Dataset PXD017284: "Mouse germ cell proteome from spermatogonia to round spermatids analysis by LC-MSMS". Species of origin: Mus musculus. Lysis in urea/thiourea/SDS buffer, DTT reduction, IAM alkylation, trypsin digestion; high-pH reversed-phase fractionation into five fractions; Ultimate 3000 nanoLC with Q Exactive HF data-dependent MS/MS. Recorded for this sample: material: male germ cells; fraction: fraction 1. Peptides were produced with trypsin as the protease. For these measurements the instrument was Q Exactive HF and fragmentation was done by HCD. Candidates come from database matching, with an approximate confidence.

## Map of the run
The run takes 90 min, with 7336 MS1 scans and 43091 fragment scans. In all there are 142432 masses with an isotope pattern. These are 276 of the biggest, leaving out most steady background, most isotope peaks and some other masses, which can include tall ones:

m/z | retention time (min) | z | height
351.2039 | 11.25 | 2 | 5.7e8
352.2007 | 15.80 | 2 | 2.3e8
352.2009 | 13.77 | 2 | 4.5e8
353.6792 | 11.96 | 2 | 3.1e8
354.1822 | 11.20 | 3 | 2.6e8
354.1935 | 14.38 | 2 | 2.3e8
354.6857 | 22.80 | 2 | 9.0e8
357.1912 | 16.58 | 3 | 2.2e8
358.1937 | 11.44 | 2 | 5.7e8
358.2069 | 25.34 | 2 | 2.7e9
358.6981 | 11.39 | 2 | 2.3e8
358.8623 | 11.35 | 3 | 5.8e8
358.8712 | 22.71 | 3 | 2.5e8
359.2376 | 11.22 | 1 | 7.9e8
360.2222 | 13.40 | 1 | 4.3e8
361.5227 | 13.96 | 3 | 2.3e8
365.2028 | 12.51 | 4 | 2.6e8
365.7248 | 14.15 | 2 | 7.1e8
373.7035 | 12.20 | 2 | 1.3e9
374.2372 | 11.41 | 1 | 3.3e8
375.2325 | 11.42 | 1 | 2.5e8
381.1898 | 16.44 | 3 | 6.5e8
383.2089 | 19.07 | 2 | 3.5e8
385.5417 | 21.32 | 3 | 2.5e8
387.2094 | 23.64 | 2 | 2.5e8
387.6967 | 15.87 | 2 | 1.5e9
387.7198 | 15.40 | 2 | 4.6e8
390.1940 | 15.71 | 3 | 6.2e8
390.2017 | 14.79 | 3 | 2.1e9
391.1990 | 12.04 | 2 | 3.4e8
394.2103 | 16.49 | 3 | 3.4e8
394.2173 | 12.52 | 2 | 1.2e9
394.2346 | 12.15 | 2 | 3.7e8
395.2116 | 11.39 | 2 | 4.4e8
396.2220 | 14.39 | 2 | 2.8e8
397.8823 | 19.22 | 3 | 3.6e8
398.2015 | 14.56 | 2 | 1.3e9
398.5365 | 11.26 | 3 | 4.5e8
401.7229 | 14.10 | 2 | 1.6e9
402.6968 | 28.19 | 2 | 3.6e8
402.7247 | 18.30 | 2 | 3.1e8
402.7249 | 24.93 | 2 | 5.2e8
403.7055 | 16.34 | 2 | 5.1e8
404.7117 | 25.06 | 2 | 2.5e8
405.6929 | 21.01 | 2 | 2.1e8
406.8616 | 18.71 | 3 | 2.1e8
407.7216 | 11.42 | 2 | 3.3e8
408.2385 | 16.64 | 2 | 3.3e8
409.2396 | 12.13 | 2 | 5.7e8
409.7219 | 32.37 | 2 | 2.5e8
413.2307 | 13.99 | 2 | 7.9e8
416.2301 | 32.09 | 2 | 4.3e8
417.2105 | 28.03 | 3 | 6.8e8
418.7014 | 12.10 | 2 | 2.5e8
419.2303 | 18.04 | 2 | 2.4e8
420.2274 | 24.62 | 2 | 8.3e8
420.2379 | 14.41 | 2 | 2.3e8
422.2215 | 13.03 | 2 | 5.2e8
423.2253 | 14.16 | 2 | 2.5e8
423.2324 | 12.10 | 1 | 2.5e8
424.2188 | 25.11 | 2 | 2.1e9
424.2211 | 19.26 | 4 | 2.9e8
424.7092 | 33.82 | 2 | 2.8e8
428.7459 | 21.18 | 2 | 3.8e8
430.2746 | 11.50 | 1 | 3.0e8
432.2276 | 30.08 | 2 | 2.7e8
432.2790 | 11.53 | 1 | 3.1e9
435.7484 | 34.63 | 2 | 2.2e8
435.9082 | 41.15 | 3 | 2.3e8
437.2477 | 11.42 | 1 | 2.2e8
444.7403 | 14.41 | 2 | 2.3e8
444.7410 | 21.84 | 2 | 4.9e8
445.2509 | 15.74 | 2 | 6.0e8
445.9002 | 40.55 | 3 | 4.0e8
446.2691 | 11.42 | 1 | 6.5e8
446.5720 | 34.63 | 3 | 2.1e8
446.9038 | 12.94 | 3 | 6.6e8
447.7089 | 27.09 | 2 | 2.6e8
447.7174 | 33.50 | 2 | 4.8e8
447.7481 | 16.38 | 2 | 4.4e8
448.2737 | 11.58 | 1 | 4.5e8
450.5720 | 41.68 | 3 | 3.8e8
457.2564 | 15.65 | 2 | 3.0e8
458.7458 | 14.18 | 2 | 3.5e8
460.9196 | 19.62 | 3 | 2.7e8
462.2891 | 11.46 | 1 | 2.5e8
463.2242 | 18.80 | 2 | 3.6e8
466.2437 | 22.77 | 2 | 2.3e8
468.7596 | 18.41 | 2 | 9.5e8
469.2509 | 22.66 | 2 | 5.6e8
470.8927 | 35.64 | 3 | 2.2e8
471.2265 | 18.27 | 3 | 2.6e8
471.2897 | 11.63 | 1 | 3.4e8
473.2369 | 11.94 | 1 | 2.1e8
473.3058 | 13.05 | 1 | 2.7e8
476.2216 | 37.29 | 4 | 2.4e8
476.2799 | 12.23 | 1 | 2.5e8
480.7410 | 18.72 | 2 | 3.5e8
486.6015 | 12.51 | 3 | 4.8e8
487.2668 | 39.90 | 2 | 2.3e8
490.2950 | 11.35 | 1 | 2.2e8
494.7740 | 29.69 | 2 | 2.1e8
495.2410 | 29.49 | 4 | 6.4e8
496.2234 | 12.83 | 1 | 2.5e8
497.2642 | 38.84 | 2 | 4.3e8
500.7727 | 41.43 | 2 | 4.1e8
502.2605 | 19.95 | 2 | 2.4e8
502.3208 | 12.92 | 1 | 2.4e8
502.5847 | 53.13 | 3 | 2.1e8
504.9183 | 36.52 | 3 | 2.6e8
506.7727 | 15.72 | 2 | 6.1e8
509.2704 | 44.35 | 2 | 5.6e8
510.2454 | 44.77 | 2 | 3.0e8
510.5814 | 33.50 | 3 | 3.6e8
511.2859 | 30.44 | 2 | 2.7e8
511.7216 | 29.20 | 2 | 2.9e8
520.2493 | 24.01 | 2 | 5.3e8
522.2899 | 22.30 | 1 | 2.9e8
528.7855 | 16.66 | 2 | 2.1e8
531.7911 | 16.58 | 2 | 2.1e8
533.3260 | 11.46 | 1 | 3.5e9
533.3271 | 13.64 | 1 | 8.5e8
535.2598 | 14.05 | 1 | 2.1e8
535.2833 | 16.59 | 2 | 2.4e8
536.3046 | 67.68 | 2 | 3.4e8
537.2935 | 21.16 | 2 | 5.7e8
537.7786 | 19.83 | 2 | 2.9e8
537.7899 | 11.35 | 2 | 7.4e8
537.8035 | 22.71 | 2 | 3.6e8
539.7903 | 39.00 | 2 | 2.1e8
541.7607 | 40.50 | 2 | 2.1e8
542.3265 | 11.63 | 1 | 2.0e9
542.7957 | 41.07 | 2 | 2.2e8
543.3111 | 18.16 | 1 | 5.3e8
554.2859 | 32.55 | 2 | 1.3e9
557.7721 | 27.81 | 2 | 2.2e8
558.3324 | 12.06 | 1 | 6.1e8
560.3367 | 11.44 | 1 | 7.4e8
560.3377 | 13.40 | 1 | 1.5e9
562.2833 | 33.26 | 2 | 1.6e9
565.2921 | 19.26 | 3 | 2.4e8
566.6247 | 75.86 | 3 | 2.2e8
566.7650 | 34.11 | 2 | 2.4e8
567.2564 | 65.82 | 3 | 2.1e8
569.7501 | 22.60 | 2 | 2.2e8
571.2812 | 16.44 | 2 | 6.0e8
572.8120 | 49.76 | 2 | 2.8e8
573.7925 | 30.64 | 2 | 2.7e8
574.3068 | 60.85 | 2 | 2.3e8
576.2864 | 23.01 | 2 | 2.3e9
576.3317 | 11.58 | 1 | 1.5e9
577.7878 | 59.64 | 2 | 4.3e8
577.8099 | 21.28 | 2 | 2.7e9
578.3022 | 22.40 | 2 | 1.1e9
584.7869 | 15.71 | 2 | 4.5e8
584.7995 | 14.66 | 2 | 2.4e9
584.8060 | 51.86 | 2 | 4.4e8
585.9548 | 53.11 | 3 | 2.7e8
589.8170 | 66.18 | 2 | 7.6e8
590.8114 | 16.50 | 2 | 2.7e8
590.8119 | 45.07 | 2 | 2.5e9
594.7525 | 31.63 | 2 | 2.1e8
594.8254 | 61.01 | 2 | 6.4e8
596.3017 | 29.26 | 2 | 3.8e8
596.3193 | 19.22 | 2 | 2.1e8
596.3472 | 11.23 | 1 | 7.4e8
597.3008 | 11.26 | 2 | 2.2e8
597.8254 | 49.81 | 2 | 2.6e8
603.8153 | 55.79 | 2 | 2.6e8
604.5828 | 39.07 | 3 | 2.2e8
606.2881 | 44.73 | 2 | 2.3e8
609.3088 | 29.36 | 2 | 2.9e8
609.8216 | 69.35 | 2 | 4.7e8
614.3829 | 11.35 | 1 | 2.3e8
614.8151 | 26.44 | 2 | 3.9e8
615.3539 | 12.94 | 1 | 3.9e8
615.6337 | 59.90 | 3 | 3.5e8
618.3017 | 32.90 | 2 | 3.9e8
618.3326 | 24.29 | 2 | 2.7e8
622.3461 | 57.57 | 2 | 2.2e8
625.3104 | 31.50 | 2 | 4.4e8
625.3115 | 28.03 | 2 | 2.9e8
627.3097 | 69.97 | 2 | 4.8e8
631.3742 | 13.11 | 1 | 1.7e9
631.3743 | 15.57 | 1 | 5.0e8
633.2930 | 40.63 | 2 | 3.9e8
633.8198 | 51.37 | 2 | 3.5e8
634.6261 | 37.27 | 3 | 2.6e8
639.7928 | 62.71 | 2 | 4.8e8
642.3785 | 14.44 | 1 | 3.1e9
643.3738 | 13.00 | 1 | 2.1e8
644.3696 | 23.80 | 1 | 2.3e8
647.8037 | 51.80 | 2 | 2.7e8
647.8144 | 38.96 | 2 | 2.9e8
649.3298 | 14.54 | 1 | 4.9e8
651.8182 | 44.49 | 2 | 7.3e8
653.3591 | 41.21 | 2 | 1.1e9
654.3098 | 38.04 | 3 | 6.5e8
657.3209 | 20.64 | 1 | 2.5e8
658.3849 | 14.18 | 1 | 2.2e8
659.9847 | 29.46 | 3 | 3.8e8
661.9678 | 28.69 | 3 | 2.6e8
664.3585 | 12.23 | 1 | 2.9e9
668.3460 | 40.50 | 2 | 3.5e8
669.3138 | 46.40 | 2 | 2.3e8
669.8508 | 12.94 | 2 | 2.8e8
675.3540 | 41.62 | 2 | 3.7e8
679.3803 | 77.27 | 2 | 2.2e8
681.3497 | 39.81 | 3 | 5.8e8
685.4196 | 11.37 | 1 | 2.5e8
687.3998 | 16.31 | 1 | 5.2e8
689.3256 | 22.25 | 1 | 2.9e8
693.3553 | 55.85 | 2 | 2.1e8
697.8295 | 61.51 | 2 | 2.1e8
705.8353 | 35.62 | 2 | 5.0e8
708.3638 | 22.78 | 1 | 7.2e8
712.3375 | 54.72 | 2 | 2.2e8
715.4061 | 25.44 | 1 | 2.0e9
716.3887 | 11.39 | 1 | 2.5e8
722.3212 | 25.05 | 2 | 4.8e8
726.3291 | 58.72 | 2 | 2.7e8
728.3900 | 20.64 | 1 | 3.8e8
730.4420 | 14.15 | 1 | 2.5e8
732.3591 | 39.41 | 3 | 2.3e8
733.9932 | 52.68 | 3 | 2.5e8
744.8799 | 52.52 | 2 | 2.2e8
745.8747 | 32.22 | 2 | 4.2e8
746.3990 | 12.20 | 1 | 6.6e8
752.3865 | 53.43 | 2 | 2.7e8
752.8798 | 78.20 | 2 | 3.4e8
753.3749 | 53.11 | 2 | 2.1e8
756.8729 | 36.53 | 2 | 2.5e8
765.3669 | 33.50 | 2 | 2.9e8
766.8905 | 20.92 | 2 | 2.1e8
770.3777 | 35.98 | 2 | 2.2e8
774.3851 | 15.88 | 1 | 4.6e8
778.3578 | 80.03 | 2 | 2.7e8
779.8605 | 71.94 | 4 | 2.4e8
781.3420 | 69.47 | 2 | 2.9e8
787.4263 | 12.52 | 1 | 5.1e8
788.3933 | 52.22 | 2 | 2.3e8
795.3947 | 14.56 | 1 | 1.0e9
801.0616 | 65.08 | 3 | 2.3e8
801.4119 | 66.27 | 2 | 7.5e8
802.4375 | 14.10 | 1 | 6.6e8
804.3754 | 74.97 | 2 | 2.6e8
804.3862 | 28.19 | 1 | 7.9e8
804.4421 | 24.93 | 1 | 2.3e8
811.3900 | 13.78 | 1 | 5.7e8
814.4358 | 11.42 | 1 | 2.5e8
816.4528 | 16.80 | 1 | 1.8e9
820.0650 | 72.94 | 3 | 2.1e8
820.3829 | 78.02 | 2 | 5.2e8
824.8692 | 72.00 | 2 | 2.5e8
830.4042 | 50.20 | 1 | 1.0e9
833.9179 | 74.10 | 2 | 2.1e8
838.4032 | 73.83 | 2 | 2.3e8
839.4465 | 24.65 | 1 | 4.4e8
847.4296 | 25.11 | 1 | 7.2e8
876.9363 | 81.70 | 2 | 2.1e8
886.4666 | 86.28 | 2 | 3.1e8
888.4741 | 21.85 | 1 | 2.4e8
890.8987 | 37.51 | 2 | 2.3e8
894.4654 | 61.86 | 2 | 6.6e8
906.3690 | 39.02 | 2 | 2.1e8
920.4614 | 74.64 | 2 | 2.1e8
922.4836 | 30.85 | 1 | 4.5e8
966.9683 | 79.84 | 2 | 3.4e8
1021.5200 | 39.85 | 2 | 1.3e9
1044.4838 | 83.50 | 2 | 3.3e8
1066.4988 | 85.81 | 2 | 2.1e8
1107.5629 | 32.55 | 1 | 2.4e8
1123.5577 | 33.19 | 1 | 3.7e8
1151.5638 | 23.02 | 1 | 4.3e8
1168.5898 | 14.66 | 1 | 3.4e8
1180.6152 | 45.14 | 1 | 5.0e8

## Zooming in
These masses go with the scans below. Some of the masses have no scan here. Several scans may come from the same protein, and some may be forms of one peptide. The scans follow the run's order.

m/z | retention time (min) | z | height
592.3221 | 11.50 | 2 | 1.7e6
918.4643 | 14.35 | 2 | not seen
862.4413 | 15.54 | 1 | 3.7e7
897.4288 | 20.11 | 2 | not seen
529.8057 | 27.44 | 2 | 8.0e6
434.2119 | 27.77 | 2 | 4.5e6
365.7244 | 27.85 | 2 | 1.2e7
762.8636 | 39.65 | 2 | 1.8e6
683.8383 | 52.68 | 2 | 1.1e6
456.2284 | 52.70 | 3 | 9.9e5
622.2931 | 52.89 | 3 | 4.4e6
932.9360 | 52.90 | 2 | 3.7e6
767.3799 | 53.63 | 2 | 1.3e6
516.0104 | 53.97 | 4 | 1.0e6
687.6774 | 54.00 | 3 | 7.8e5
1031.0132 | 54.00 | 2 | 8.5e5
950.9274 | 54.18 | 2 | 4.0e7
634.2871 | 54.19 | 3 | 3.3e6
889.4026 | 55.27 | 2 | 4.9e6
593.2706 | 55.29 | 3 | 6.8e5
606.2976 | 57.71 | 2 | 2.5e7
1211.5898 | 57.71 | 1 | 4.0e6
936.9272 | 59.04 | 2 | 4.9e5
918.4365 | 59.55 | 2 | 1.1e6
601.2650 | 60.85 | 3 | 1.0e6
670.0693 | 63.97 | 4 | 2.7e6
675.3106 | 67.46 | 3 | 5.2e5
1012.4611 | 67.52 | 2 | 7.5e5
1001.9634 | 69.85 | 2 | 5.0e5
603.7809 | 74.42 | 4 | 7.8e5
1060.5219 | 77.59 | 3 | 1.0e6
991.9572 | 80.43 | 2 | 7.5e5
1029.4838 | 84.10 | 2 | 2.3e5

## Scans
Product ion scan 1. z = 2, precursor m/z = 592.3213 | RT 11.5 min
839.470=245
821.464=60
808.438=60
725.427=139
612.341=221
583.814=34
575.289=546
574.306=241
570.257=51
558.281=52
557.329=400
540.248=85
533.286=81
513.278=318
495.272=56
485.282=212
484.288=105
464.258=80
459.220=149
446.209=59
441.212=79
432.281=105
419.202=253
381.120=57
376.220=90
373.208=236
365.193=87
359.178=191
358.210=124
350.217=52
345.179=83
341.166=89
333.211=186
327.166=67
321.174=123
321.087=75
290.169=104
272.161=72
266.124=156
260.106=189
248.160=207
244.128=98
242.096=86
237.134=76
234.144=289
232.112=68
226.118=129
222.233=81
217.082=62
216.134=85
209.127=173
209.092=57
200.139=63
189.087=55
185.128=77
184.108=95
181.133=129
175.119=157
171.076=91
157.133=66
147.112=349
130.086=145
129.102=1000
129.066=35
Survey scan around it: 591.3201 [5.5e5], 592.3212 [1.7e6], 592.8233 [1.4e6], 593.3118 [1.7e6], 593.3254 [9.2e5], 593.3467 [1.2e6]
Potential peptides:
1. TDKNIVHQTK (99%)
Protein: Aftiphilin (Aftph, Q80WT5)
Marked peaks: y(1)-H2O at 129.10, y(1)-NH3 at 130.09, y(1) at 147.11, a(2) at 189.09, b(2) at 217.08, y(2) at 248.16, b(3)-H2O at 327.17, b(3) at 345.18, internal IVH at 350.22, y(3)-H2O at 358.21, internal VHQ at 365.19, y(3) at 376.22, b(4)-H2O at 441.21, b(4) at 459.22, internal NIVH at 464.26, y(8)²⁺ at 484.29, y(4)-H2O at 495.27, y(4) at 513.28, y(9)-NH3²⁺ at 533.29, precursor-NH3²⁺ at 583.81, y(5) at 612.34, y(6) at 725.43, b(7) at 808.44, y(7)-H2O at 821.46, y(7) at 839.47

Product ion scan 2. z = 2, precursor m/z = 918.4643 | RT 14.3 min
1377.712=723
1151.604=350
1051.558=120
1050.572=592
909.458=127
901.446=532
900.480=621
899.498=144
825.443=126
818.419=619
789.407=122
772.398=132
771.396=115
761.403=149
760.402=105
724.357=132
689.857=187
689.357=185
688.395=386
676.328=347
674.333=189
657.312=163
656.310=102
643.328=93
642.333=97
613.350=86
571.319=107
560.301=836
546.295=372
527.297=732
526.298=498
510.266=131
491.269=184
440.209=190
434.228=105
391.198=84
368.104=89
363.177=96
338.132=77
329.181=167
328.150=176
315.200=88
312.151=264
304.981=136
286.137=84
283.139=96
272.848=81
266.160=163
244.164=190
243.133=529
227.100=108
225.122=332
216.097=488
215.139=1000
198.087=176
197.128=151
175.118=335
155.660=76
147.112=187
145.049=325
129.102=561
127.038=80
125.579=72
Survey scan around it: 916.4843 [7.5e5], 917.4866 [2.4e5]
Potential peptides:
1. EISQPETPQHKPSTQK via the M+1 peak (99%)
Protein: DNA primase large subunit (Prim2, P33610)
Marked peaks: y(1)-H2O at 129.10, y(1) at 147.11, a(2) at 215.14, b(2)-H2O at 225.12, b(2) at 243.13, internal PST at 286.14, b(3)-H2O at 312.15, internal PET at 328.15, internal ISQ at 329.18, internal PQH at 363.18, b(4)-H2O at 440.21, internal PQHK at 491.27, y(5) at 560.30, y(6) at 688.40, y(12)²⁺ at 689.36, y(12)²⁺ iso1 at 689.86, y(7) at 825.44, precursor-NH3²⁺ at 909.46, y(9) at 1050.57, y(10) at 1151.60, y(12) at 1377.71

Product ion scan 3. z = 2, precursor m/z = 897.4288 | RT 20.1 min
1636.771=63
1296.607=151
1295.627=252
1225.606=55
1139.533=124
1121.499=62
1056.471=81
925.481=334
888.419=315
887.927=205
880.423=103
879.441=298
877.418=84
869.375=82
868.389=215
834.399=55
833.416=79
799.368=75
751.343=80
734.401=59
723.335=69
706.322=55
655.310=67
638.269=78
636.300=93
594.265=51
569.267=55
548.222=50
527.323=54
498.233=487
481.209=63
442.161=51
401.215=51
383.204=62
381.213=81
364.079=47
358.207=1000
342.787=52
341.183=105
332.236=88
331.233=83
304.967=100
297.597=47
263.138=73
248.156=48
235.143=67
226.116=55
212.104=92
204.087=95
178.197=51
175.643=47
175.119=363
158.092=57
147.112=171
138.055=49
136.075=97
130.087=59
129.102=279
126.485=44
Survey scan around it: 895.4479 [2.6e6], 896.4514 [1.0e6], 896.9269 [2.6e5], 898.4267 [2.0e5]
Potential peptides:
1. RPEDAPSDLSAPHSSAR via the M+1 peak (90%)
Protein: Serine/threonine-protein phosphatase 4 regulatory subunit 1 (Ppp4r1, Q8K2V1)
Marked peaks: y(1)-NH3 at 158.09, y(1) at 175.12, b(3) at 383.20, b(4)-NH3 at 481.21, b(4) at 498.23, b(5) at 569.27, b(8) at 868.39, precursor-H2O²⁺ at 887.93, precursor-NH3²⁺ at 888.42, y(9) at 925.48, b(11) at 1139.53, y(13) at 1295.63, y(16) at 1636.77

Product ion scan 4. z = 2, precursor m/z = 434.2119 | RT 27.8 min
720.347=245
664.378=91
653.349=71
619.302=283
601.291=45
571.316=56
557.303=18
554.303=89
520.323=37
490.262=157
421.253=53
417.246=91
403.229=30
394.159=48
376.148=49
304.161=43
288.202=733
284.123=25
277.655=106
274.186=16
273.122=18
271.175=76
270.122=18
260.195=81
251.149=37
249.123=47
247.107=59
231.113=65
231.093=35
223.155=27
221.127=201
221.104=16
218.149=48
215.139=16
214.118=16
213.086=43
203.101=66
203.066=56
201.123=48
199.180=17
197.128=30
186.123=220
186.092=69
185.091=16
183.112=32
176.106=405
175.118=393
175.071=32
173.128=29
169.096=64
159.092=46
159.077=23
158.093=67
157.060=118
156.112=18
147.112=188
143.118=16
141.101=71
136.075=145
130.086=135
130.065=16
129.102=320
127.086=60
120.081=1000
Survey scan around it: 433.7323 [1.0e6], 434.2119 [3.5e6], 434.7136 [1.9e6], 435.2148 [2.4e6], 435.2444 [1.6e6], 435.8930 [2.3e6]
Potential peptides:
1. FTESDLR (99%)
Protein: Aftiphilin (Aftph, Q80WT5)
Marked peaks: immonium F at 120.08, y(1)-NH3 at 158.09, internal SD-CO at 175.07, y(1) at 175.12, internal SD at 203.07, a(2) at 221.13, b(2)-H2O at 231.11, b(2) at 249.12, y(2)-NH3 at 271.18, y(2) at 288.20, y(3) at 403.23, y(4) at 490.26, y(5)-H2O at 601.29, y(5) at 619.30, y(6) at 720.35

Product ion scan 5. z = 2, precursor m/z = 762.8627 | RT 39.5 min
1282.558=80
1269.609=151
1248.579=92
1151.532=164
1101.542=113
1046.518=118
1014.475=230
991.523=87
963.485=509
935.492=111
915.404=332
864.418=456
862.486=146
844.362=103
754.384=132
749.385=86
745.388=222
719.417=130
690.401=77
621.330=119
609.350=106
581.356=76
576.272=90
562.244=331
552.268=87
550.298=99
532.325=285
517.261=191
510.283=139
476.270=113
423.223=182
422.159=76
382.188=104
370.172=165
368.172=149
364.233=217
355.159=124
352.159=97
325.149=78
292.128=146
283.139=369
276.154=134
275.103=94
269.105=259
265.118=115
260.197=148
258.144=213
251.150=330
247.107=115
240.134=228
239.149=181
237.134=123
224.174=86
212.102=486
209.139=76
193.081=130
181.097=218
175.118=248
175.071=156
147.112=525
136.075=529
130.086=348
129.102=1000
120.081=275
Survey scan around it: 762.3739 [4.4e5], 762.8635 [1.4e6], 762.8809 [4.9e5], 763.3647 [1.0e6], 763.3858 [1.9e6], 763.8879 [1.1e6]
Potential peptides:
1. LHLADAQDVPNASSS (99%)
Protein: Coiled-coil domain containing 28A (Ccdc28a, Q3UFK1)
Marked peaks: y(2)-H2O at 175.07, y(2) at 193.08, b(2) at 251.15, b(3) at 364.23, b(5) at 550.30, y(6) at 562.24, b(6) at 621.33, b(7) at 749.39, b(8) at 864.42, a(9) at 935.49, b(9) at 963.49

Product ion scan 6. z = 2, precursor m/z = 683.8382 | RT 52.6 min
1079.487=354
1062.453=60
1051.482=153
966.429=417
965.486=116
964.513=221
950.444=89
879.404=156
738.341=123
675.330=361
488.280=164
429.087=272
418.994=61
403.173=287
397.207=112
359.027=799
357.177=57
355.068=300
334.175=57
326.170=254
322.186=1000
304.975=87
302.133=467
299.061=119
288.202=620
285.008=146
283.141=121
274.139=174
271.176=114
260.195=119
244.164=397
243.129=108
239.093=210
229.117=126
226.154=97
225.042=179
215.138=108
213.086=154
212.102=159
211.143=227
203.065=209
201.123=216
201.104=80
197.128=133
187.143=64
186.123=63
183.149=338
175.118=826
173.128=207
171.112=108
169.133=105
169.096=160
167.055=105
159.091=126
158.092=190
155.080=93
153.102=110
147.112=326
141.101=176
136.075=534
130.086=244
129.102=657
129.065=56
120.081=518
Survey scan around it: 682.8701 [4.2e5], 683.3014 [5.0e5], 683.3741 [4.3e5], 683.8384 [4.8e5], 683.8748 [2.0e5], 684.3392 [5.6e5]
Potential peptides:
1. RMDVFTEAELR (99%)
Protein: Conserved oligomeric Golgi complex subunit 8 (Cog8, Q9JJA2)
Marked peaks: immonium F at 120.08, y(1)-NH3 at 158.09, y(1) at 175.12, y(2)-NH3 at 271.18, y(2) at 288.20, internal TEA at 302.13, b(3) at 403.17, y(4) at 488.28, precursor-NH3²⁺ at 675.33, b(7) at 879.40, b(8) at 950.44, y(8) at 964.51, a(9) at 1051.48, b(9)-NH3 at 1062.45, b(9) at 1079.49

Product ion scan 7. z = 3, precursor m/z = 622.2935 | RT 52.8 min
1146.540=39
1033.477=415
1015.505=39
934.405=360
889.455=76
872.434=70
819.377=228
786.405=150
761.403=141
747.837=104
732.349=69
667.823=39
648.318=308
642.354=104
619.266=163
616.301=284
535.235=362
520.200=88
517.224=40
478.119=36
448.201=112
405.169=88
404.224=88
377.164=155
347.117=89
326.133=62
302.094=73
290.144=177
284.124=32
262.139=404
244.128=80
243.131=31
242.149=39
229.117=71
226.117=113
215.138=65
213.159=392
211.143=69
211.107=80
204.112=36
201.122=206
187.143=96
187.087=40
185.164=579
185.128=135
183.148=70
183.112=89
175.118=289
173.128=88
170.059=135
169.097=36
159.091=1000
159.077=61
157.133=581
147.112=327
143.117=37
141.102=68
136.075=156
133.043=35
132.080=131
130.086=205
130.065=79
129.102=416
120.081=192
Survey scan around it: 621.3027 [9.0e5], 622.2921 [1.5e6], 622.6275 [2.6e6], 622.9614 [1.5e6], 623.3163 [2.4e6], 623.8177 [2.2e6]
Potential peptides:
1. ALWC(+57.02)SDDKQILSADDK (99%)
Protein: Serine-threonine kinase receptor-associated protein (Strap, Q9Z1Z2)
Marked peaks: y(1)-H2O at 129.10, y(1)-NH3 at 130.09, immonium C(cam) at 133.04, y(1) at 147.11, a(2) at 157.13, internal SA at 159.08, immonium W at 159.09, internal LS-CO at 173.13, internal LS-H2O at 183.11, b(2) at 185.13, internal LS at 201.12, internal QI at 242.15, y(2)-H2O at 244.13, y(2) at 262.14, internal WC(+57.02) at 347.12, y(3) at 377.16, y(4) at 448.20, internal C(+57.02)SDD at 478.12, y(5)-H2O at 517.22, y(5) at 535.24, y(6) at 648.32, y(12)²⁺ at 667.82, y(13)²⁺ at 747.84, y(7) at 761.40, y(8)-NH3 at 872.43, y(8) at 889.46

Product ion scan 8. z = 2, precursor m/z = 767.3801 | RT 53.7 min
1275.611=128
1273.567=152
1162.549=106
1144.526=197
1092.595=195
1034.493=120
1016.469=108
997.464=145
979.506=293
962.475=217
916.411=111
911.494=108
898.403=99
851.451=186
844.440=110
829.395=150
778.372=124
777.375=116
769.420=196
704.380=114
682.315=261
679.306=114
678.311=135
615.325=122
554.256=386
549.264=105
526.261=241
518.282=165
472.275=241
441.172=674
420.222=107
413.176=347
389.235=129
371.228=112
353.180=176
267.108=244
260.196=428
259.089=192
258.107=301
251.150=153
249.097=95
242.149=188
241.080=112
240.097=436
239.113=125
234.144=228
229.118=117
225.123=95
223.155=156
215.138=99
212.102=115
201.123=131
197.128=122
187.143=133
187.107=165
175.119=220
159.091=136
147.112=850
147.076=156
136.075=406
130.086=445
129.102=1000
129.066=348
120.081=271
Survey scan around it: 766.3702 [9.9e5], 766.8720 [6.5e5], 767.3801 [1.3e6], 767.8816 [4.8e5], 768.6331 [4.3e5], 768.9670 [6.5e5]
Potential peptides:
1. SSEHIQFSVEELK via the M+1 peak (99%)
Protein: DNA repair and recombination protein RAD54B (Rad54b, Q6PFE3)
Marked peaks: immonium F at 120.08, y(1)-H2O at 129.10, y(1)-NH3 at 130.09, a(2) at 147.08, y(1) at 147.11, internal SV at 187.11, internal VE-CO at 201.12, internal HI-CO at 223.16, internal VE at 229.12, internal EH-CO at 239.11, internal IQ at 242.15, internal EH-H2O at 249.10, internal HI at 251.15, y(2) at 260.20, internal EH at 267.11, y(3)-H2O at 371.23, y(3) at 389.24, a(4) at 413.18, b(4) at 441.17, y(4) at 518.28, a(5) at 526.26, b(5) at 554.26, y(10)²⁺ at 615.33, b(6) at 682.32, y(6) at 704.38, y(7) at 851.45, b(8)-H2O at 898.40, b(8) at 916.41, y(8)-NH3 at 962.48, y(8) at 979.51, b(9)-H2O at 997.46, y(9) at 1092.60, b(10) at 1144.53, b(11) at 1273.57

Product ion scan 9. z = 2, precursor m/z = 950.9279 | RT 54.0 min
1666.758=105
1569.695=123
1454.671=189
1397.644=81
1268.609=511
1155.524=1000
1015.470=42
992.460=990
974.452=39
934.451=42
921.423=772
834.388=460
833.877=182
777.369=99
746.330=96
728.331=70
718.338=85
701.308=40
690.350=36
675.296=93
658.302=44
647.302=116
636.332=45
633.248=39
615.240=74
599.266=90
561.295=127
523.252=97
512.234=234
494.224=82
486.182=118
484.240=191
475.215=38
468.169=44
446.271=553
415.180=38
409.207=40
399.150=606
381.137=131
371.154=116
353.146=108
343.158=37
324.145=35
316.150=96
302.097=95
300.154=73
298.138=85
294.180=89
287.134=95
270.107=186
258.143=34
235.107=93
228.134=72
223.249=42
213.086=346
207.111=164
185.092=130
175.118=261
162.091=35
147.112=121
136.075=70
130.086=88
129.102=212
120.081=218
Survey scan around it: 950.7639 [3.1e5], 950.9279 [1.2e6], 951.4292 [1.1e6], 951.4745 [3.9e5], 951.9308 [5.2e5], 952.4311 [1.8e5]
Potential peptides:
1. FSPDGELYASGSEDGTLR (99%)
Protein: Serine-threonine kinase receptor-associated protein (Strap, Q9Z1Z2)
Marked peaks: immonium F at 120.08, immonium Y at 136.08, y(1) at 175.12, internal SP at 185.09, a(2) at 207.11, internal PD at 213.09, b(2) at 235.11, internal PDG at 270.11, internal GEL at 300.15, internal DGE at 302.10, internal PDGE at 399.15, internal DGEL at 415.18, y(4) at 446.27, internal PDGEL at 512.23, y(5) at 561.30, b(6)-H2O at 615.24, b(6) at 633.25, internal PDGELY at 675.30, a(7) at 718.34, b(7) at 746.33, y(7) at 777.37, y(16)²⁺ at 833.88, y(8) at 834.39, y(9) at 921.42, y(10)-H2O at 974.45, y(10) at 992.46, y(11) at 1155.52, y(12) at 1268.61, y(13) at 1397.64, y(14) at 1454.67, y(15) at 1569.70, y(16) at 1666.76

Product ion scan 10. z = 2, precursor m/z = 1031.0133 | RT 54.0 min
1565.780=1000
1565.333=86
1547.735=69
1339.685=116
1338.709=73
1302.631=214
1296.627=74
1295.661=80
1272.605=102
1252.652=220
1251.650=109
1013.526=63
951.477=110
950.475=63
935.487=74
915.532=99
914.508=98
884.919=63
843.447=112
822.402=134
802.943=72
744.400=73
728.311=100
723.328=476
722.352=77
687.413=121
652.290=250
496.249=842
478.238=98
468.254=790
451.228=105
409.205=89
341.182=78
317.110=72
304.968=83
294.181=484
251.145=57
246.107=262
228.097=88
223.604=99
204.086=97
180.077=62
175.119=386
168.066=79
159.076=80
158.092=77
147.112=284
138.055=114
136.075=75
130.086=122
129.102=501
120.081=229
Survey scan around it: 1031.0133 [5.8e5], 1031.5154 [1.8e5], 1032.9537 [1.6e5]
Potential peptides:
1. SASLHPEKEFLVAGGEDFK (99%)
Protein: Serine-threonine kinase receptor-associated protein (Strap, Q9Z1Z2)
Marked peaks: immonium F at 120.08, y(1)-H2O at 129.10, y(1)-NH3 at 130.09, y(1) at 147.11, b(2) at 159.08, b(3)-H2O at 228.10, b(3) at 246.11, y(2) at 294.18, b(4)-H2O at 341.18, y(3) at 409.21, a(5) at 468.25, b(5)-H2O at 478.24, b(5) at 496.25, y(6) at 652.29, y(7) at 723.33, y(8) at 822.40, y(9) at 935.49, b(12) at 1338.71, y(12) at 1339.69, y(14) at 1565.78

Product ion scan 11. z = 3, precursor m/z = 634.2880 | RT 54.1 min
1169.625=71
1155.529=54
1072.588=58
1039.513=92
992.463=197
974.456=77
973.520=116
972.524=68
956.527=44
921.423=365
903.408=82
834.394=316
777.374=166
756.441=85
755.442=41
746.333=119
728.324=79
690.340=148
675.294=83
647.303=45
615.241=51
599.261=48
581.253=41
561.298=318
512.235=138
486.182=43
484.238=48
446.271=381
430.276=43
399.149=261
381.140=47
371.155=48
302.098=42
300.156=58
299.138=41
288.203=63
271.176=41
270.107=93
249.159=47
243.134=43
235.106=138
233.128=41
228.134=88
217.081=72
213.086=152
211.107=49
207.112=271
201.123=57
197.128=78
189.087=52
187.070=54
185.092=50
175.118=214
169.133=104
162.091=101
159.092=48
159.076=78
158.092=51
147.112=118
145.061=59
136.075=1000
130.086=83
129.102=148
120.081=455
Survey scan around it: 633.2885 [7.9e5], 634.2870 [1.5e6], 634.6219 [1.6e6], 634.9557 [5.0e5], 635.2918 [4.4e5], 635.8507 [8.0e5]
Same neutral mass as scan 9, in a different charge state and at about the same time. Shared peaks include scan 9's y(1), y(4), y(5), y(7), y(8), y(9), y(10) and y(11).
Potential peptides:
1. FSPDGELYASGSEDGTLR (99%)
Protein: Serine-threonine kinase receptor-associated protein (Strap, Q9Z1Z2)
Marked peaks: immonium F at 120.08, immonium Y at 136.08, internal SG at 145.06, y(1)-NH3 at 158.09, internal AS at 159.08, y(1) at 175.12, internal SP at 185.09, internal GE at 187.07, internal SE-CO at 189.09, a(2) at 207.11, internal PD at 213.09, internal SE at 217.08, b(2) at 235.11, internal EL at 243.13, internal PDG at 270.11, y(2)-NH3 at 271.18, y(2) at 288.20, internal GEL at 300.16, internal DGE at 302.10, internal PDGE at 399.15, y(4) at 446.27, internal PDGEL at 512.24, y(5) at 561.30, b(6)-H2O at 615.24, internal PDGELY at 675.29, y(6) at 690.34, b(7)-H2O at 728.32, b(7) at 746.33, y(7) at 777.37, y(8) at 834.39, y(9)-H2O at 903.41, y(9) at 921.42, y(10)-H2O at 974.46, y(10) at 992.46, y(11) at 1155.53

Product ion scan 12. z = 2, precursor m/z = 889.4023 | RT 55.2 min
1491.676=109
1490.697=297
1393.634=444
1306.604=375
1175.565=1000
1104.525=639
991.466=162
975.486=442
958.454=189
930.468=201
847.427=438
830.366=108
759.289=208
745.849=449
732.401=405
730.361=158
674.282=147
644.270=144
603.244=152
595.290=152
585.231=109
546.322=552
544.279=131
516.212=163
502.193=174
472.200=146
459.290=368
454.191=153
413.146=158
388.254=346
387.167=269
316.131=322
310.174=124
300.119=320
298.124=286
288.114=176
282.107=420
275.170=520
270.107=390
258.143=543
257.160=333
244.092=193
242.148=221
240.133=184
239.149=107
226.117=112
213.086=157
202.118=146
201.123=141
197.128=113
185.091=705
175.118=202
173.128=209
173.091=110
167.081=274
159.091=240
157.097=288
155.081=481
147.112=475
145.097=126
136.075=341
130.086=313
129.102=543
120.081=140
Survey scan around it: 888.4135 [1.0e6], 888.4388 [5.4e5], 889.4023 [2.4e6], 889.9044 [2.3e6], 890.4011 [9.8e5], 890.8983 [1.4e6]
Potential peptides:
1. ATDPSMAEQDWSAIQK (99%)
Protein: ADP-ribosylation factor-binding protein GGA2 (Gga2, Q6P5E6)
Marked peaks: y(1)-H2O at 129.10, y(1)-NH3 at 130.09, a(2) at 145.10, y(1) at 147.11, b(2)-H2O at 155.08, internal PS-CO at 157.10, immonium W at 159.09, internal PS-H2O at 167.08, b(2) at 173.09, internal PS at 185.09, internal DP at 213.09, internal IQ at 242.15, internal QD at 244.09, y(2)-H2O at 257.16, y(2)-NH3 at 258.14, b(3)-H2O at 270.11, y(2) at 275.17, internal DPS-H2O at 282.11, b(3) at 288.11, internal DPS at 300.12, internal PSM at 316.13, internal PSMA at 387.17, y(3) at 388.25, b(5)-H2O at 454.19, y(4) at 459.29, b(5) at 472.20, internal PSMAE at 516.21, y(5) at 546.32, b(6)-H2O at 585.23, b(6) at 603.24, internal PSMAEQ at 644.27, b(7) at 674.28, y(6) at 732.40, y(13)²⁺ at 745.85, y(7) at 847.43, y(8)-NH3 at 958.45, y(8) at 975.49, y(9) at 1104.53, y(10) at 1175.57, y(11) at 1306.60, y(12) at 1393.63, y(13) at 1490.70

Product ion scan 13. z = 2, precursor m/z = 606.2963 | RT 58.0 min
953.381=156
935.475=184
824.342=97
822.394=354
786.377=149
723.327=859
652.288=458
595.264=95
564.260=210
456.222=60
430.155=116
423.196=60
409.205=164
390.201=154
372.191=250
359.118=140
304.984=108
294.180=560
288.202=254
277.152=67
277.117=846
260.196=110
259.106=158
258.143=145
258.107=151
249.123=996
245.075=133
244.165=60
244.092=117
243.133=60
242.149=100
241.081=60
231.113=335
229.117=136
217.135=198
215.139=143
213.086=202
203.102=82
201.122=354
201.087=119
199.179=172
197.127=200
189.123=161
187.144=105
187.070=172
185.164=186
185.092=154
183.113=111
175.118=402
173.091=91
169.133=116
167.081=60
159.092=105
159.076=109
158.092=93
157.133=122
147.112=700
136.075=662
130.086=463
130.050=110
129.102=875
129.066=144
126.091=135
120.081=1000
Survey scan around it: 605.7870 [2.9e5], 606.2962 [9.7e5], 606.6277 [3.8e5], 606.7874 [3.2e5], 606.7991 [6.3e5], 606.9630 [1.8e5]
Against scan 10, the neutral mass is about 849.43 Da lighter. The peaks in common include that scan's y(1), y(2), y(3), y(6), y(7), y(8) and y(9).
Potential peptides:
1. EFLVAGGEDFK (99%)
Protein: Serine-threonine kinase receptor-associated protein (Strap, Q9Z1Z2)
Marked peaks: immonium F at 120.08, internal AG at 129.07, y(1)-H2O at 129.10, y(1)-NH3 at 130.09, y(1) at 147.11, internal GE-CO at 159.08, internal GE at 187.07, internal GGE at 244.09, internal ED at 245.08, a(2) at 249.12, b(2)-H2O at 259.11, b(2) at 277.12, y(2)-NH3 at 277.15, y(2) at 294.18, internal GGED at 359.12, b(3)-H2O at 372.19, b(3) at 390.20, y(3) at 409.21, y(5) at 595.26, y(6) at 652.29, y(7) at 723.33, y(8) at 822.39, y(9) at 935.48

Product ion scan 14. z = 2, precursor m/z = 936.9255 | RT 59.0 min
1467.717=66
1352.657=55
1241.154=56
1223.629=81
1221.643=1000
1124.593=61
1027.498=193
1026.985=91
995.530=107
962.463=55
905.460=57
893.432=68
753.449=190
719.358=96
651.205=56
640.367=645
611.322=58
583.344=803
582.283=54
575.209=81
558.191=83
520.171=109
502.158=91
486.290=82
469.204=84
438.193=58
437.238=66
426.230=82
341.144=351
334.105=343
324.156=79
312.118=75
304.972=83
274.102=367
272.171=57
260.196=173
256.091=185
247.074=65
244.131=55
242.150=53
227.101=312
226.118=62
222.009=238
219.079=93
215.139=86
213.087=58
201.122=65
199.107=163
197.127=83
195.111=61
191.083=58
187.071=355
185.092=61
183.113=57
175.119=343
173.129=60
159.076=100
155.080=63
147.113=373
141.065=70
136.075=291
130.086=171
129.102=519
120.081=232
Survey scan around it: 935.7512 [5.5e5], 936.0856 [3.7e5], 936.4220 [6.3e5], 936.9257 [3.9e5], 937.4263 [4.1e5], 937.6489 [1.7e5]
Potential peptides:
1. GESMDMPENQLGPPELK via the M+1 peak (99%)
Protein: tRNA (adenine(37)-N6)-methyltransferase (Trmo, Q562D6)
Marked peaks: y(1)-H2O at 129.10, y(1)-NH3 at 130.09, y(1) at 147.11, internal GP at 155.08, a(2) at 159.08, b(2) at 187.07, internal SM-CO at 191.08, internal PP at 195.11, internal PE-CO at 199.11, internal SM at 219.08, internal PE at 227.10, internal QL at 242.15, internal MD at 247.07, b(3)-H2O at 256.09, y(2) at 260.20, b(3) at 274.10, internal PPE at 324.16, internal SMD at 334.11, internal PEN at 341.14, internal PPEL at 437.24, internal PENQ at 469.20, y(4) at 486.29, b(5)-H2O at 502.16, b(5) at 520.17, internal PENQL at 582.28, y(5) at 583.34, y(11)²⁺ at 611.32, y(6) at 640.37, b(6) at 651.21, y(7) at 753.45, y(10) at 1124.59, y(11) at 1221.64, y(13) at 1467.72

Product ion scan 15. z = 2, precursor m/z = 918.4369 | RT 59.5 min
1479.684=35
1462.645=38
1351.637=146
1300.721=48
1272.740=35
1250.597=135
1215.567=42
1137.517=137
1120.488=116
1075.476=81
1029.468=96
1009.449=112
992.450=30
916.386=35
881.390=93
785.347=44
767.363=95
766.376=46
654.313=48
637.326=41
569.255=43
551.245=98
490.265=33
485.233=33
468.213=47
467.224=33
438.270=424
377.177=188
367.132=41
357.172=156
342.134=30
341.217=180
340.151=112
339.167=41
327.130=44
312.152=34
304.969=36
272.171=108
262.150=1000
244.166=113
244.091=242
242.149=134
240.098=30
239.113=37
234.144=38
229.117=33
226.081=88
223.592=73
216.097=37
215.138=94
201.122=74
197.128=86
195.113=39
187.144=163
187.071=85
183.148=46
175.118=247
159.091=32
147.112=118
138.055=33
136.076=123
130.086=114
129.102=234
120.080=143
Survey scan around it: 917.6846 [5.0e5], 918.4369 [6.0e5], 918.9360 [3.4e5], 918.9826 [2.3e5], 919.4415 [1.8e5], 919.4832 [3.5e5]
Potential peptides:
1. QDLQTLQQDEFLN(+0.98)SR (99%)
Protein: Aftiphilin (Aftph, Q80WT5)
Marked peaks: immonium F at 120.08, y(1) at 175.12, internal TL-CO at 187.14, internal TL-H2O at 197.13, internal DL-CO at 201.12, internal TL at 215.14, a(2) at 216.10, b(2)-H2O at 226.08, internal DL at 229.12, internal LQ at 242.15, b(2) at 244.09, y(2) at 262.15, b(3)-H2O at 339.17, b(3)-NH3 at 340.15, b(3) at 357.17, y(3) at 377.18, b(4)-H2O at 467.22, b(4)-NH3 at 468.21, b(4) at 485.23, y(4) at 490.27, y(9)²⁺ at 569.26, y(5) at 637.33, y(6) at 766.38, y(7) at 881.39, y(8) at 1009.45, y(9)-NH3 at 1120.49, y(9) at 1137.52, y(10) at 1250.60, y(11) at 1351.64, y(12)-NH3 at 1462.65, y(12) at 1479.68

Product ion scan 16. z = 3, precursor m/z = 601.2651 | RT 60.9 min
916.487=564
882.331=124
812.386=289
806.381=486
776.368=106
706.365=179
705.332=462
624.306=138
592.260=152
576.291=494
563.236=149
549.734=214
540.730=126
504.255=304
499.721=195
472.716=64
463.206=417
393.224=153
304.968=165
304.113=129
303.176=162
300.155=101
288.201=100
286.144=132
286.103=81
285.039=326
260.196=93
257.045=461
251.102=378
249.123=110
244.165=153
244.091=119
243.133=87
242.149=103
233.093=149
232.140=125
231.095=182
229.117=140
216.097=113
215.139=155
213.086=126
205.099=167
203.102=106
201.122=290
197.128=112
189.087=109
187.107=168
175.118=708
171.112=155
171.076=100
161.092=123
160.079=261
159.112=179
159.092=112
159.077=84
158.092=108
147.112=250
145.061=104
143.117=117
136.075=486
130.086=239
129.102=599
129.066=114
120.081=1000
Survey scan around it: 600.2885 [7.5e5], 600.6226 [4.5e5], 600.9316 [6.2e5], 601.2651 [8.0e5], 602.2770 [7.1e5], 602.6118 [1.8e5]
Potential peptides: not identified

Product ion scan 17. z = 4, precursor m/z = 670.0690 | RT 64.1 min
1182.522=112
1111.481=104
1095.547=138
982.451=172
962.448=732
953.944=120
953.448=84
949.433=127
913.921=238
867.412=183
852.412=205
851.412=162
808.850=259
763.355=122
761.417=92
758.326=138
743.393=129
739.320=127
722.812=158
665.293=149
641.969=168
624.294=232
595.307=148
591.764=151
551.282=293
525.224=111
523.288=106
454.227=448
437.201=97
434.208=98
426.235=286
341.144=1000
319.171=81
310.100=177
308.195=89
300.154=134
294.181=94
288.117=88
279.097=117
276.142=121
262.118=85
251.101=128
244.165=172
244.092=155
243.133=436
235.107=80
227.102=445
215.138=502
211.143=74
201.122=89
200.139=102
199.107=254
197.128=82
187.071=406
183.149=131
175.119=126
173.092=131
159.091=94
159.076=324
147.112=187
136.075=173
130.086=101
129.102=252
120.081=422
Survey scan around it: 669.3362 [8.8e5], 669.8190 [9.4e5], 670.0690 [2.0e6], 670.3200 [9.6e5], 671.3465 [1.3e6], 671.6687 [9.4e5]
Potential peptides:
1. QAAFQSLGPFISTFANPSSSGQC(+57.02)FK (60%)
Protein: Serine/threonine-protein phosphatase 4 regulatory subunit 1 (Ppp4r1, Q8K2V1), if the peptide is right
Marked peaks: immonium F at 120.08, y(1)-H2O at 129.10, y(1)-NH3 at 130.09, y(1) at 147.11, y(2) at 294.18, y(11)²⁺ at 591.76, y(12)²⁺ at 665.29, y(10) at 1111.48, y(11) at 1182.52

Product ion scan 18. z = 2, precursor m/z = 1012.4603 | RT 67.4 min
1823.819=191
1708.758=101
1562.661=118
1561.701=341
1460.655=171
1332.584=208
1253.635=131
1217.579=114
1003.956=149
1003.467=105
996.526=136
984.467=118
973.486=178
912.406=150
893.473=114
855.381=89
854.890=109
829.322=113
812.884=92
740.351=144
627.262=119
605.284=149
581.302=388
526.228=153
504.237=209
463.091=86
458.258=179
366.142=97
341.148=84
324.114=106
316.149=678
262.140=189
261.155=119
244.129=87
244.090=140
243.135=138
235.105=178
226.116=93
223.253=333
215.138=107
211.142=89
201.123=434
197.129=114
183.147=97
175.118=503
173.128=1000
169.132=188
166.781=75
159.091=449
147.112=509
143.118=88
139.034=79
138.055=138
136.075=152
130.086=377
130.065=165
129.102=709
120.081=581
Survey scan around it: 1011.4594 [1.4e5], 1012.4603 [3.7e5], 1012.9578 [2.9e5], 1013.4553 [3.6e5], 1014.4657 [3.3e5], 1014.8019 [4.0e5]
Potential peptides:
1. TVDFTQDSNYLLTGGQDK + a sodium ion in place of a proton (+21.982 Da) (site open) (90%)
Protein: Serine-threonine kinase receptor-associated protein (Strap, Q9Z1Z2)
Marked peaks: immonium F at 120.08, y(1)-H2O at 129.10, y(1)-NH3 at 130.09, immonium Y at 136.08, y(1) at 147.11, a(2) at 173.13, internal LT-H2O at 197.13, b(2) at 201.12, internal LT at 215.14, internal QD at 244.09, b(3) at 316.15, y(5) at 526.23, y(6) at 627.26, y(7) at 740.35, y(15)²⁺ at 854.89, y(16)²⁺ at 912.41, precursor-H2O²⁺ at 1003.47, precursor-NH3²⁺ at 1003.96, y(11) at 1217.58, y(12) at 1332.58, y(13) at 1460.66, y(14) at 1561.70, y(15) at 1708.76, y(16) at 1823.82

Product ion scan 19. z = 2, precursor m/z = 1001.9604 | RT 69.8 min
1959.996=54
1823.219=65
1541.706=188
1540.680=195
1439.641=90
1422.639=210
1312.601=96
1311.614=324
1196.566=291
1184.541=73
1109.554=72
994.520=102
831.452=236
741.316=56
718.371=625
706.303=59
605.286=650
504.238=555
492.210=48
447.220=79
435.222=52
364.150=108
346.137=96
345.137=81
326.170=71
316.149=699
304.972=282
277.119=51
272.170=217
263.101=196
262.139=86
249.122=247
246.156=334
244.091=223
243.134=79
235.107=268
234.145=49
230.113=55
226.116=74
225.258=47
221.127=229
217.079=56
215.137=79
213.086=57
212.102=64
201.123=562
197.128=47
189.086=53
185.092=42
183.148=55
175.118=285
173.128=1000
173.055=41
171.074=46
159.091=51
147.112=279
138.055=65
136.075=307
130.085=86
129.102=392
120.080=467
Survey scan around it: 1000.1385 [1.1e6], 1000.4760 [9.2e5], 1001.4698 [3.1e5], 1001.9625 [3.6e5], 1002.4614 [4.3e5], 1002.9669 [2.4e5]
Against scan 18, the neutral mass is about 21.00 Da lighter. The peaks in common include scan 18's b(2), b(3) and y(1). Shifted by that mass: that scan's y(11) to 1196.57, y(13) to 1439.64.
Potential peptides:
1. TVDFTQDSN(+0.98)YLLTGGQDK (98%)
Protein: Serine-threonine kinase receptor-associated protein (Strap, Q9Z1Z2)
Marked peaks: immonium F at 120.08, y(1)-H2O at 129.10, y(1)-NH3 at 130.09, immonium Y at 136.08, y(1) at 147.11, a(2) at 173.13, internal LT-H2O at 197.13, b(2) at 201.12, internal TQ-H2O at 212.10, internal LT at 215.14, internal FT-CO at 221.13, internal TQ at 230.11, internal DF-CO at 235.11, internal QD at 244.09, internal FT at 249.12, y(2) at 262.14, internal DF at 263.10, b(3) at 316.15, internal TQD at 345.14, internal DFT-H2O at 346.14, internal DFT at 364.15, y(4) at 447.22, internal DFTQ at 492.21, y(5) at 504.24, y(6) at 605.29, y(7) at 718.37, y(8) at 831.45, y(9) at 994.52, y(10) at 1109.55, y(11) at 1196.57, y(12) at 1311.61, y(13)-NH3 at 1422.64, y(13) at 1439.64

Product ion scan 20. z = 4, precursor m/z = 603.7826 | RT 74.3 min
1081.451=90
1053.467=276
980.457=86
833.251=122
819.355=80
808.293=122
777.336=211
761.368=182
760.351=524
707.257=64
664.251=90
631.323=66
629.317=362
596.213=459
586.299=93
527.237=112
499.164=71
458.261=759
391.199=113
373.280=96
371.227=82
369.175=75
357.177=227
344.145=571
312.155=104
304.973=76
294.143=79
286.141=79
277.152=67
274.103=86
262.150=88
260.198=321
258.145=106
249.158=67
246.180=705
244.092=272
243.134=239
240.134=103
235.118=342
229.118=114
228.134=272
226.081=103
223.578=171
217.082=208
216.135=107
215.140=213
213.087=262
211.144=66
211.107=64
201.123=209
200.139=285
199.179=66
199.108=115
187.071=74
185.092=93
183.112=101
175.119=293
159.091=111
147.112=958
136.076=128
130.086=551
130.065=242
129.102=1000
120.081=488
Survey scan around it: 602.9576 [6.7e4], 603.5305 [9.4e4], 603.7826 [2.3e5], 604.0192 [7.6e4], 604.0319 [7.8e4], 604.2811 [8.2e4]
Potential peptides:
1. KELEEMIENLEPHMDDPDVK via the M+1 peak (90%)
Protein: Serine/threonine-protein phosphatase 4 regulatory subunit 1 (Ppp4r1, Q8K2V1)
Marked peaks: y(1)-H2O at 129.10, y(1)-NH3 at 130.09, y(1) at 147.11, b(2)-H2O at 240.13, y(2) at 246.18, b(2) at 258.15, internal PDV at 312.16, internal IEN at 357.18, b(3) at 371.23, y(4) at 458.26, internal HMDD at 499.16, y(9)²⁺ at 527.24, internal PHMDD at 596.21, b(5) at 629.32, b(6) at 760.35, y(7) at 819.36, y(9) at 1053.47

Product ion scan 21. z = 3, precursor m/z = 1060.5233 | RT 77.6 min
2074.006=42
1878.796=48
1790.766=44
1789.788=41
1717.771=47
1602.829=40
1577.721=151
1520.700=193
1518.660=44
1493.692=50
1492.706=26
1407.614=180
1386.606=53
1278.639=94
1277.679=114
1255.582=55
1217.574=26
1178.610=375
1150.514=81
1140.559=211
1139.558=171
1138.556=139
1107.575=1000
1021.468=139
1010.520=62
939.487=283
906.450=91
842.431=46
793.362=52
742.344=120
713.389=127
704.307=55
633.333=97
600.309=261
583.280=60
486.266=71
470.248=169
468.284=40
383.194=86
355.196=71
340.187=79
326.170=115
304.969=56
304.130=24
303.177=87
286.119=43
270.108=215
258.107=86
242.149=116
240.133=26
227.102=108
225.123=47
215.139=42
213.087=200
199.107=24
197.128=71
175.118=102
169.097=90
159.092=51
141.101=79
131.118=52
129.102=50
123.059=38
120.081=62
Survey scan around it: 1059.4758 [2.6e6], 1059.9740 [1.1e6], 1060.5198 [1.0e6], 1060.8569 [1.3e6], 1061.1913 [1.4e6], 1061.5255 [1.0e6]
Potential peptides:
1. RETVFC(+57.02)LDEQELGPDLVAPAPELPAEQR (99%)
Protein: Conserved oligomeric Golgi complex subunit 8 (Cog8, Q9JJA2)
Marked peaks: immonium F at 120.08, internal AP-CO at 141.10, internal AP at 169.10, y(1) at 175.12, internal PE-CO at 199.11, internal PD at 213.09, internal PE at 227.10, internal APA at 240.13, internal EQ at 258.11, internal GPD at 270.11, y(2) at 303.18, internal PDL at 326.17, internal PEL at 340.19, internal LGPD at 383.19, y(8)²⁺ at 470.25, b(4) at 486.27, y(5)-NH3 at 583.28, y(5) at 600.31, b(5) at 633.33, b(11)²⁺ at 704.31, y(6) at 713.39, b(6) at 793.36, y(7) at 842.43, b(7) at 906.45, y(8) at 939.49, y(9) at 1010.52, b(8) at 1021.47, y(10) at 1107.58, b(9) at 1150.51, y(11) at 1178.61, y(12) at 1277.68, b(11) at 1407.61, a(12) at 1492.71, b(12) at 1520.70, b(13) at 1577.72, y(15) at 1602.83, b(15) at 1789.79

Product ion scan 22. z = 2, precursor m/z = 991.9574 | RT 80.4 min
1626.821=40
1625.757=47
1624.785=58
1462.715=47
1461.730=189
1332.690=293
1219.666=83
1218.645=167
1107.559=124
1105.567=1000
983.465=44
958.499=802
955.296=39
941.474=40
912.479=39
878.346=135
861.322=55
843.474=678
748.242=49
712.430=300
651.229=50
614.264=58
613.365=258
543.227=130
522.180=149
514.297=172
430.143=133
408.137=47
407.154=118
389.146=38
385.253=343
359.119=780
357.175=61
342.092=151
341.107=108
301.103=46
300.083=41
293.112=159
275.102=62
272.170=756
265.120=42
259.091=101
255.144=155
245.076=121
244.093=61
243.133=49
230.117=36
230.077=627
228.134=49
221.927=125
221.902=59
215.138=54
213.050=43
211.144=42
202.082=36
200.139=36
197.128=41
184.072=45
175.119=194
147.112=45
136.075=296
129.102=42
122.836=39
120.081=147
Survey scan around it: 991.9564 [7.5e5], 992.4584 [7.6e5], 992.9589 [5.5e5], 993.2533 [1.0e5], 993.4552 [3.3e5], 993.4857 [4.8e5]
Potential peptides:
1. NDEYENLFN(+0.98)MVVEIPR (99%)
Protein: Inorganic pyrophosphatase 2, mitochondrial (Ppa2, Q91VM9)
Marked peaks: immonium F at 120.08, immonium Y at 136.08, y(1) at 175.12, internal NL-CO at 200.14, a(2) at 202.08, internal IP at 211.14, b(2)-NH3 at 213.05, internal EI-CO at 215.14, internal NL at 228.13, b(2) at 230.08, internal EI at 243.13, internal EN at 244.09, internal DE at 245.08, y(2)-NH3 at 255.14, internal EY-CO at 265.12, y(2) at 272.17, internal EY-H2O at 275.10, internal EY at 293.11, b(3)-H2O at 341.11, b(3)-NH3 at 342.09, internal ENL at 357.18, b(3) at 359.12, y(3) at 385.25, internal YEN-H2O at 389.15, internal YEN at 407.15, internal DEY at 408.14, y(4) at 514.30, b(4) at 522.18, y(5) at 613.37, b(5) at 651.23, y(6) at 712.43, b(6)-NH3 at 748.24, y(7) at 843.47, b(7)-NH3 at 861.32, b(7) at 878.35, y(8)-NH3 at 941.47, y(8) at 958.50, y(9) at 1105.57, y(10) at 1218.65, y(11) at 1332.69, y(12) at 1461.73, y(13) at 1624.79

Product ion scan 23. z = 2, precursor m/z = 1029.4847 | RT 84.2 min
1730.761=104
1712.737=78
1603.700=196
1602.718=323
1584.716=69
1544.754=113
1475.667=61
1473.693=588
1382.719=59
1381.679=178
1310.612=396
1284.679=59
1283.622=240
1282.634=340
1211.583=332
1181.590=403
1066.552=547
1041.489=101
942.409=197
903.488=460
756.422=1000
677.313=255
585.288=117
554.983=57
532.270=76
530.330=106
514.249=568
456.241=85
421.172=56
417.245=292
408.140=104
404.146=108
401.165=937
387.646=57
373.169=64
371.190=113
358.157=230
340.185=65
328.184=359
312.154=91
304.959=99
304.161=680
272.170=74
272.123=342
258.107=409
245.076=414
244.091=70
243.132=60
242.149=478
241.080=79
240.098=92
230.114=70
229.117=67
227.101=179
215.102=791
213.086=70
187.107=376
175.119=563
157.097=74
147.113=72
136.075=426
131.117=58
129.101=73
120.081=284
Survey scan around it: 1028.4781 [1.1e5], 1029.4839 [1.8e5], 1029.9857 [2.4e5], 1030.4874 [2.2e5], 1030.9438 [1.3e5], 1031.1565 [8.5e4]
Potential peptides:
1. DVIQEYEDYFPEIIER (99%)
Protein: Melanoma-associated antigen D1 (Tro, Q6DIC6)
Marked peaks: immonium F at 120.08, immonium Y at 136.08, y(1) at 175.12, a(2) at 187.11, b(2) at 215.10, internal PE at 227.10, internal QE-CO at 230.11, internal QE-H2O at 240.10, internal IQ at 242.15, internal EI at 243.13, internal ED at 245.08, internal QE at 258.11, y(2) at 304.16, b(3) at 328.18, internal PEI at 340.19, internal IQE at 371.19, internal YED at 408.14, y(3) at 417.25, internal QEY at 421.17, b(4) at 456.24, y(4) at 530.33, b(5) at 585.29, y(6) at 756.42, y(7) at 903.49, y(8) at 1066.55, y(9) at 1181.59, y(10) at 1310.61, y(11) at 1473.69, y(12)-H2O at 1584.72, y(12) at 1602.72, y(13) at 1730.76

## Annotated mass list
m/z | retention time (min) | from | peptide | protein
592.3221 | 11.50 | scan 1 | TDKNIVHQTK | Aftph
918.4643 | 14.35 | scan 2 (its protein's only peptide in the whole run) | EISQPETPQHKPSTQK via the M+1 peak | Prim2 (rests on one peptide)
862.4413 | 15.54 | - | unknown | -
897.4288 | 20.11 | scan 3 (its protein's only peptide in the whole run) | RPEDAPSDLSAPHSSAR via the M+1 peak | Ppp4r1 (rests on one peptide)
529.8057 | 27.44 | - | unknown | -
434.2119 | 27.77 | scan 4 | FTESDLR | Aftph
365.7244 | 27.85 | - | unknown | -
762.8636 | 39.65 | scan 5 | LHLADAQDVPNASSS | Ccdc28a
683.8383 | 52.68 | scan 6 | RMDVFTEAELR | Cog8
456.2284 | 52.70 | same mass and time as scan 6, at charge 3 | RMDVFTEAELR | Cog8
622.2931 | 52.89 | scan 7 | ALWC(+57.02)SDDKQILSADDK | Strap
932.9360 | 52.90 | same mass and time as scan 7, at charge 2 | ALWC(+57.02)SDDKQILSADDK | Strap
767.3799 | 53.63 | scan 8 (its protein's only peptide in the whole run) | SSEHIQFSVEELK via the M+1 peak | Rad54b (rests on one peptide)
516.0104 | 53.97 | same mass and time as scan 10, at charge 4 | SASLHPEKEFLVAGGEDFK | Strap
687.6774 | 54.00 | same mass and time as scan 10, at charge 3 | SASLHPEKEFLVAGGEDFK | Strap
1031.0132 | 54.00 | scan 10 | SASLHPEKEFLVAGGEDFK | Strap
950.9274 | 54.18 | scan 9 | FSPDGELYASGSEDGTLR | Strap
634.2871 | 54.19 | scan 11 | FSPDGELYASGSEDGTLR | Strap
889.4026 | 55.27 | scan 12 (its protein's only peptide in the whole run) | ATDPSMAEQDWSAIQK | Gga2 (rests on one peptide)
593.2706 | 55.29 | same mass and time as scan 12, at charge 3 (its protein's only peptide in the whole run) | ATDPSMAEQDWSAIQK | Gga2 (rests on one peptide)
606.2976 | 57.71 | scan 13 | EFLVAGGEDFK | Strap
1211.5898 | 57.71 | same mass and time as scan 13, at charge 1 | EFLVAGGEDFK | Strap
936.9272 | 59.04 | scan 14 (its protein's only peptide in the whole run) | GESMDMPENQLGPPELK via the M+1 peak | Trmo (rests on one peptide)
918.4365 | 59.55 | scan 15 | QDLQTLQQDEFLN(+0.98)SR | Aftph
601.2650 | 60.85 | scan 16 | unknown | -
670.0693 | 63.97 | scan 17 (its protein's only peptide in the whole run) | QAAFQSLGPFISTFANPSSSGQC(+57.02)FK (uncertain) | Ppp4r1, if the peptide is right (rests on one peptide)
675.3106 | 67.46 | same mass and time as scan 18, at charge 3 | TVDFTQDSNYLLTGGQDK with a sodium ion in place of a proton (+21.982 Da) (unlocalised) | Strap
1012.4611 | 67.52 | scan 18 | TVDFTQDSNYLLTGGQDK and a sodium ion in place of a proton (+21.982 Da), position not fixed by the fragments | Strap
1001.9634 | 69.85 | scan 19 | TVDFTQDSN(+0.98)YLLTGGQDK | Strap
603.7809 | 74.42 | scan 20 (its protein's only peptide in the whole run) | KELEEMIENLEPHMDDPDVK via the M+1 peak | Ppp4r1 (rests on one peptide)
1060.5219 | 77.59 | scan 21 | RETVFC(+57.02)LDEQELGPDLVAPAPELPAEQR | Cog8
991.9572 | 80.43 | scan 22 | NDEYENLFN(+0.98)MVVEIPR | Ppa2
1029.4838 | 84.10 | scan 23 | DVIQEYEDYFPEIIER | Tro

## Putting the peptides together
- Scans 1, 4 and 15: 3 peptides of Aftiphilin (Aftph, Q80WT5). These scans cover residues 157-166, 315-329 and 493-499 of its 931 residues.
- Scans 3 and 20: 2 peptides of Serine/threonine-protein phosphatase 4 regulatory subunit 1 (Ppp4r1, Q8K2V1). These scans cover residues 362-378 and 506-525 of its 951 residues. Scan 17 may belong here too.
- Scans 6 and 21: 2 peptides of Conserved oligomeric Golgi complex subunit 8 (Cog8, Q9JJA2). These scans cover residues 240-250 and 565-592 of its 640 residues.
- Scans 7, 9, 10, 11, 13, 18 and 19: 5 peptides of Serine-threonine kinase receptor-associated protein (Strap, Q9Z1Z2). These scans cover residues 105-122, 149-164, 228-246 and 273-290 of its 350 residues.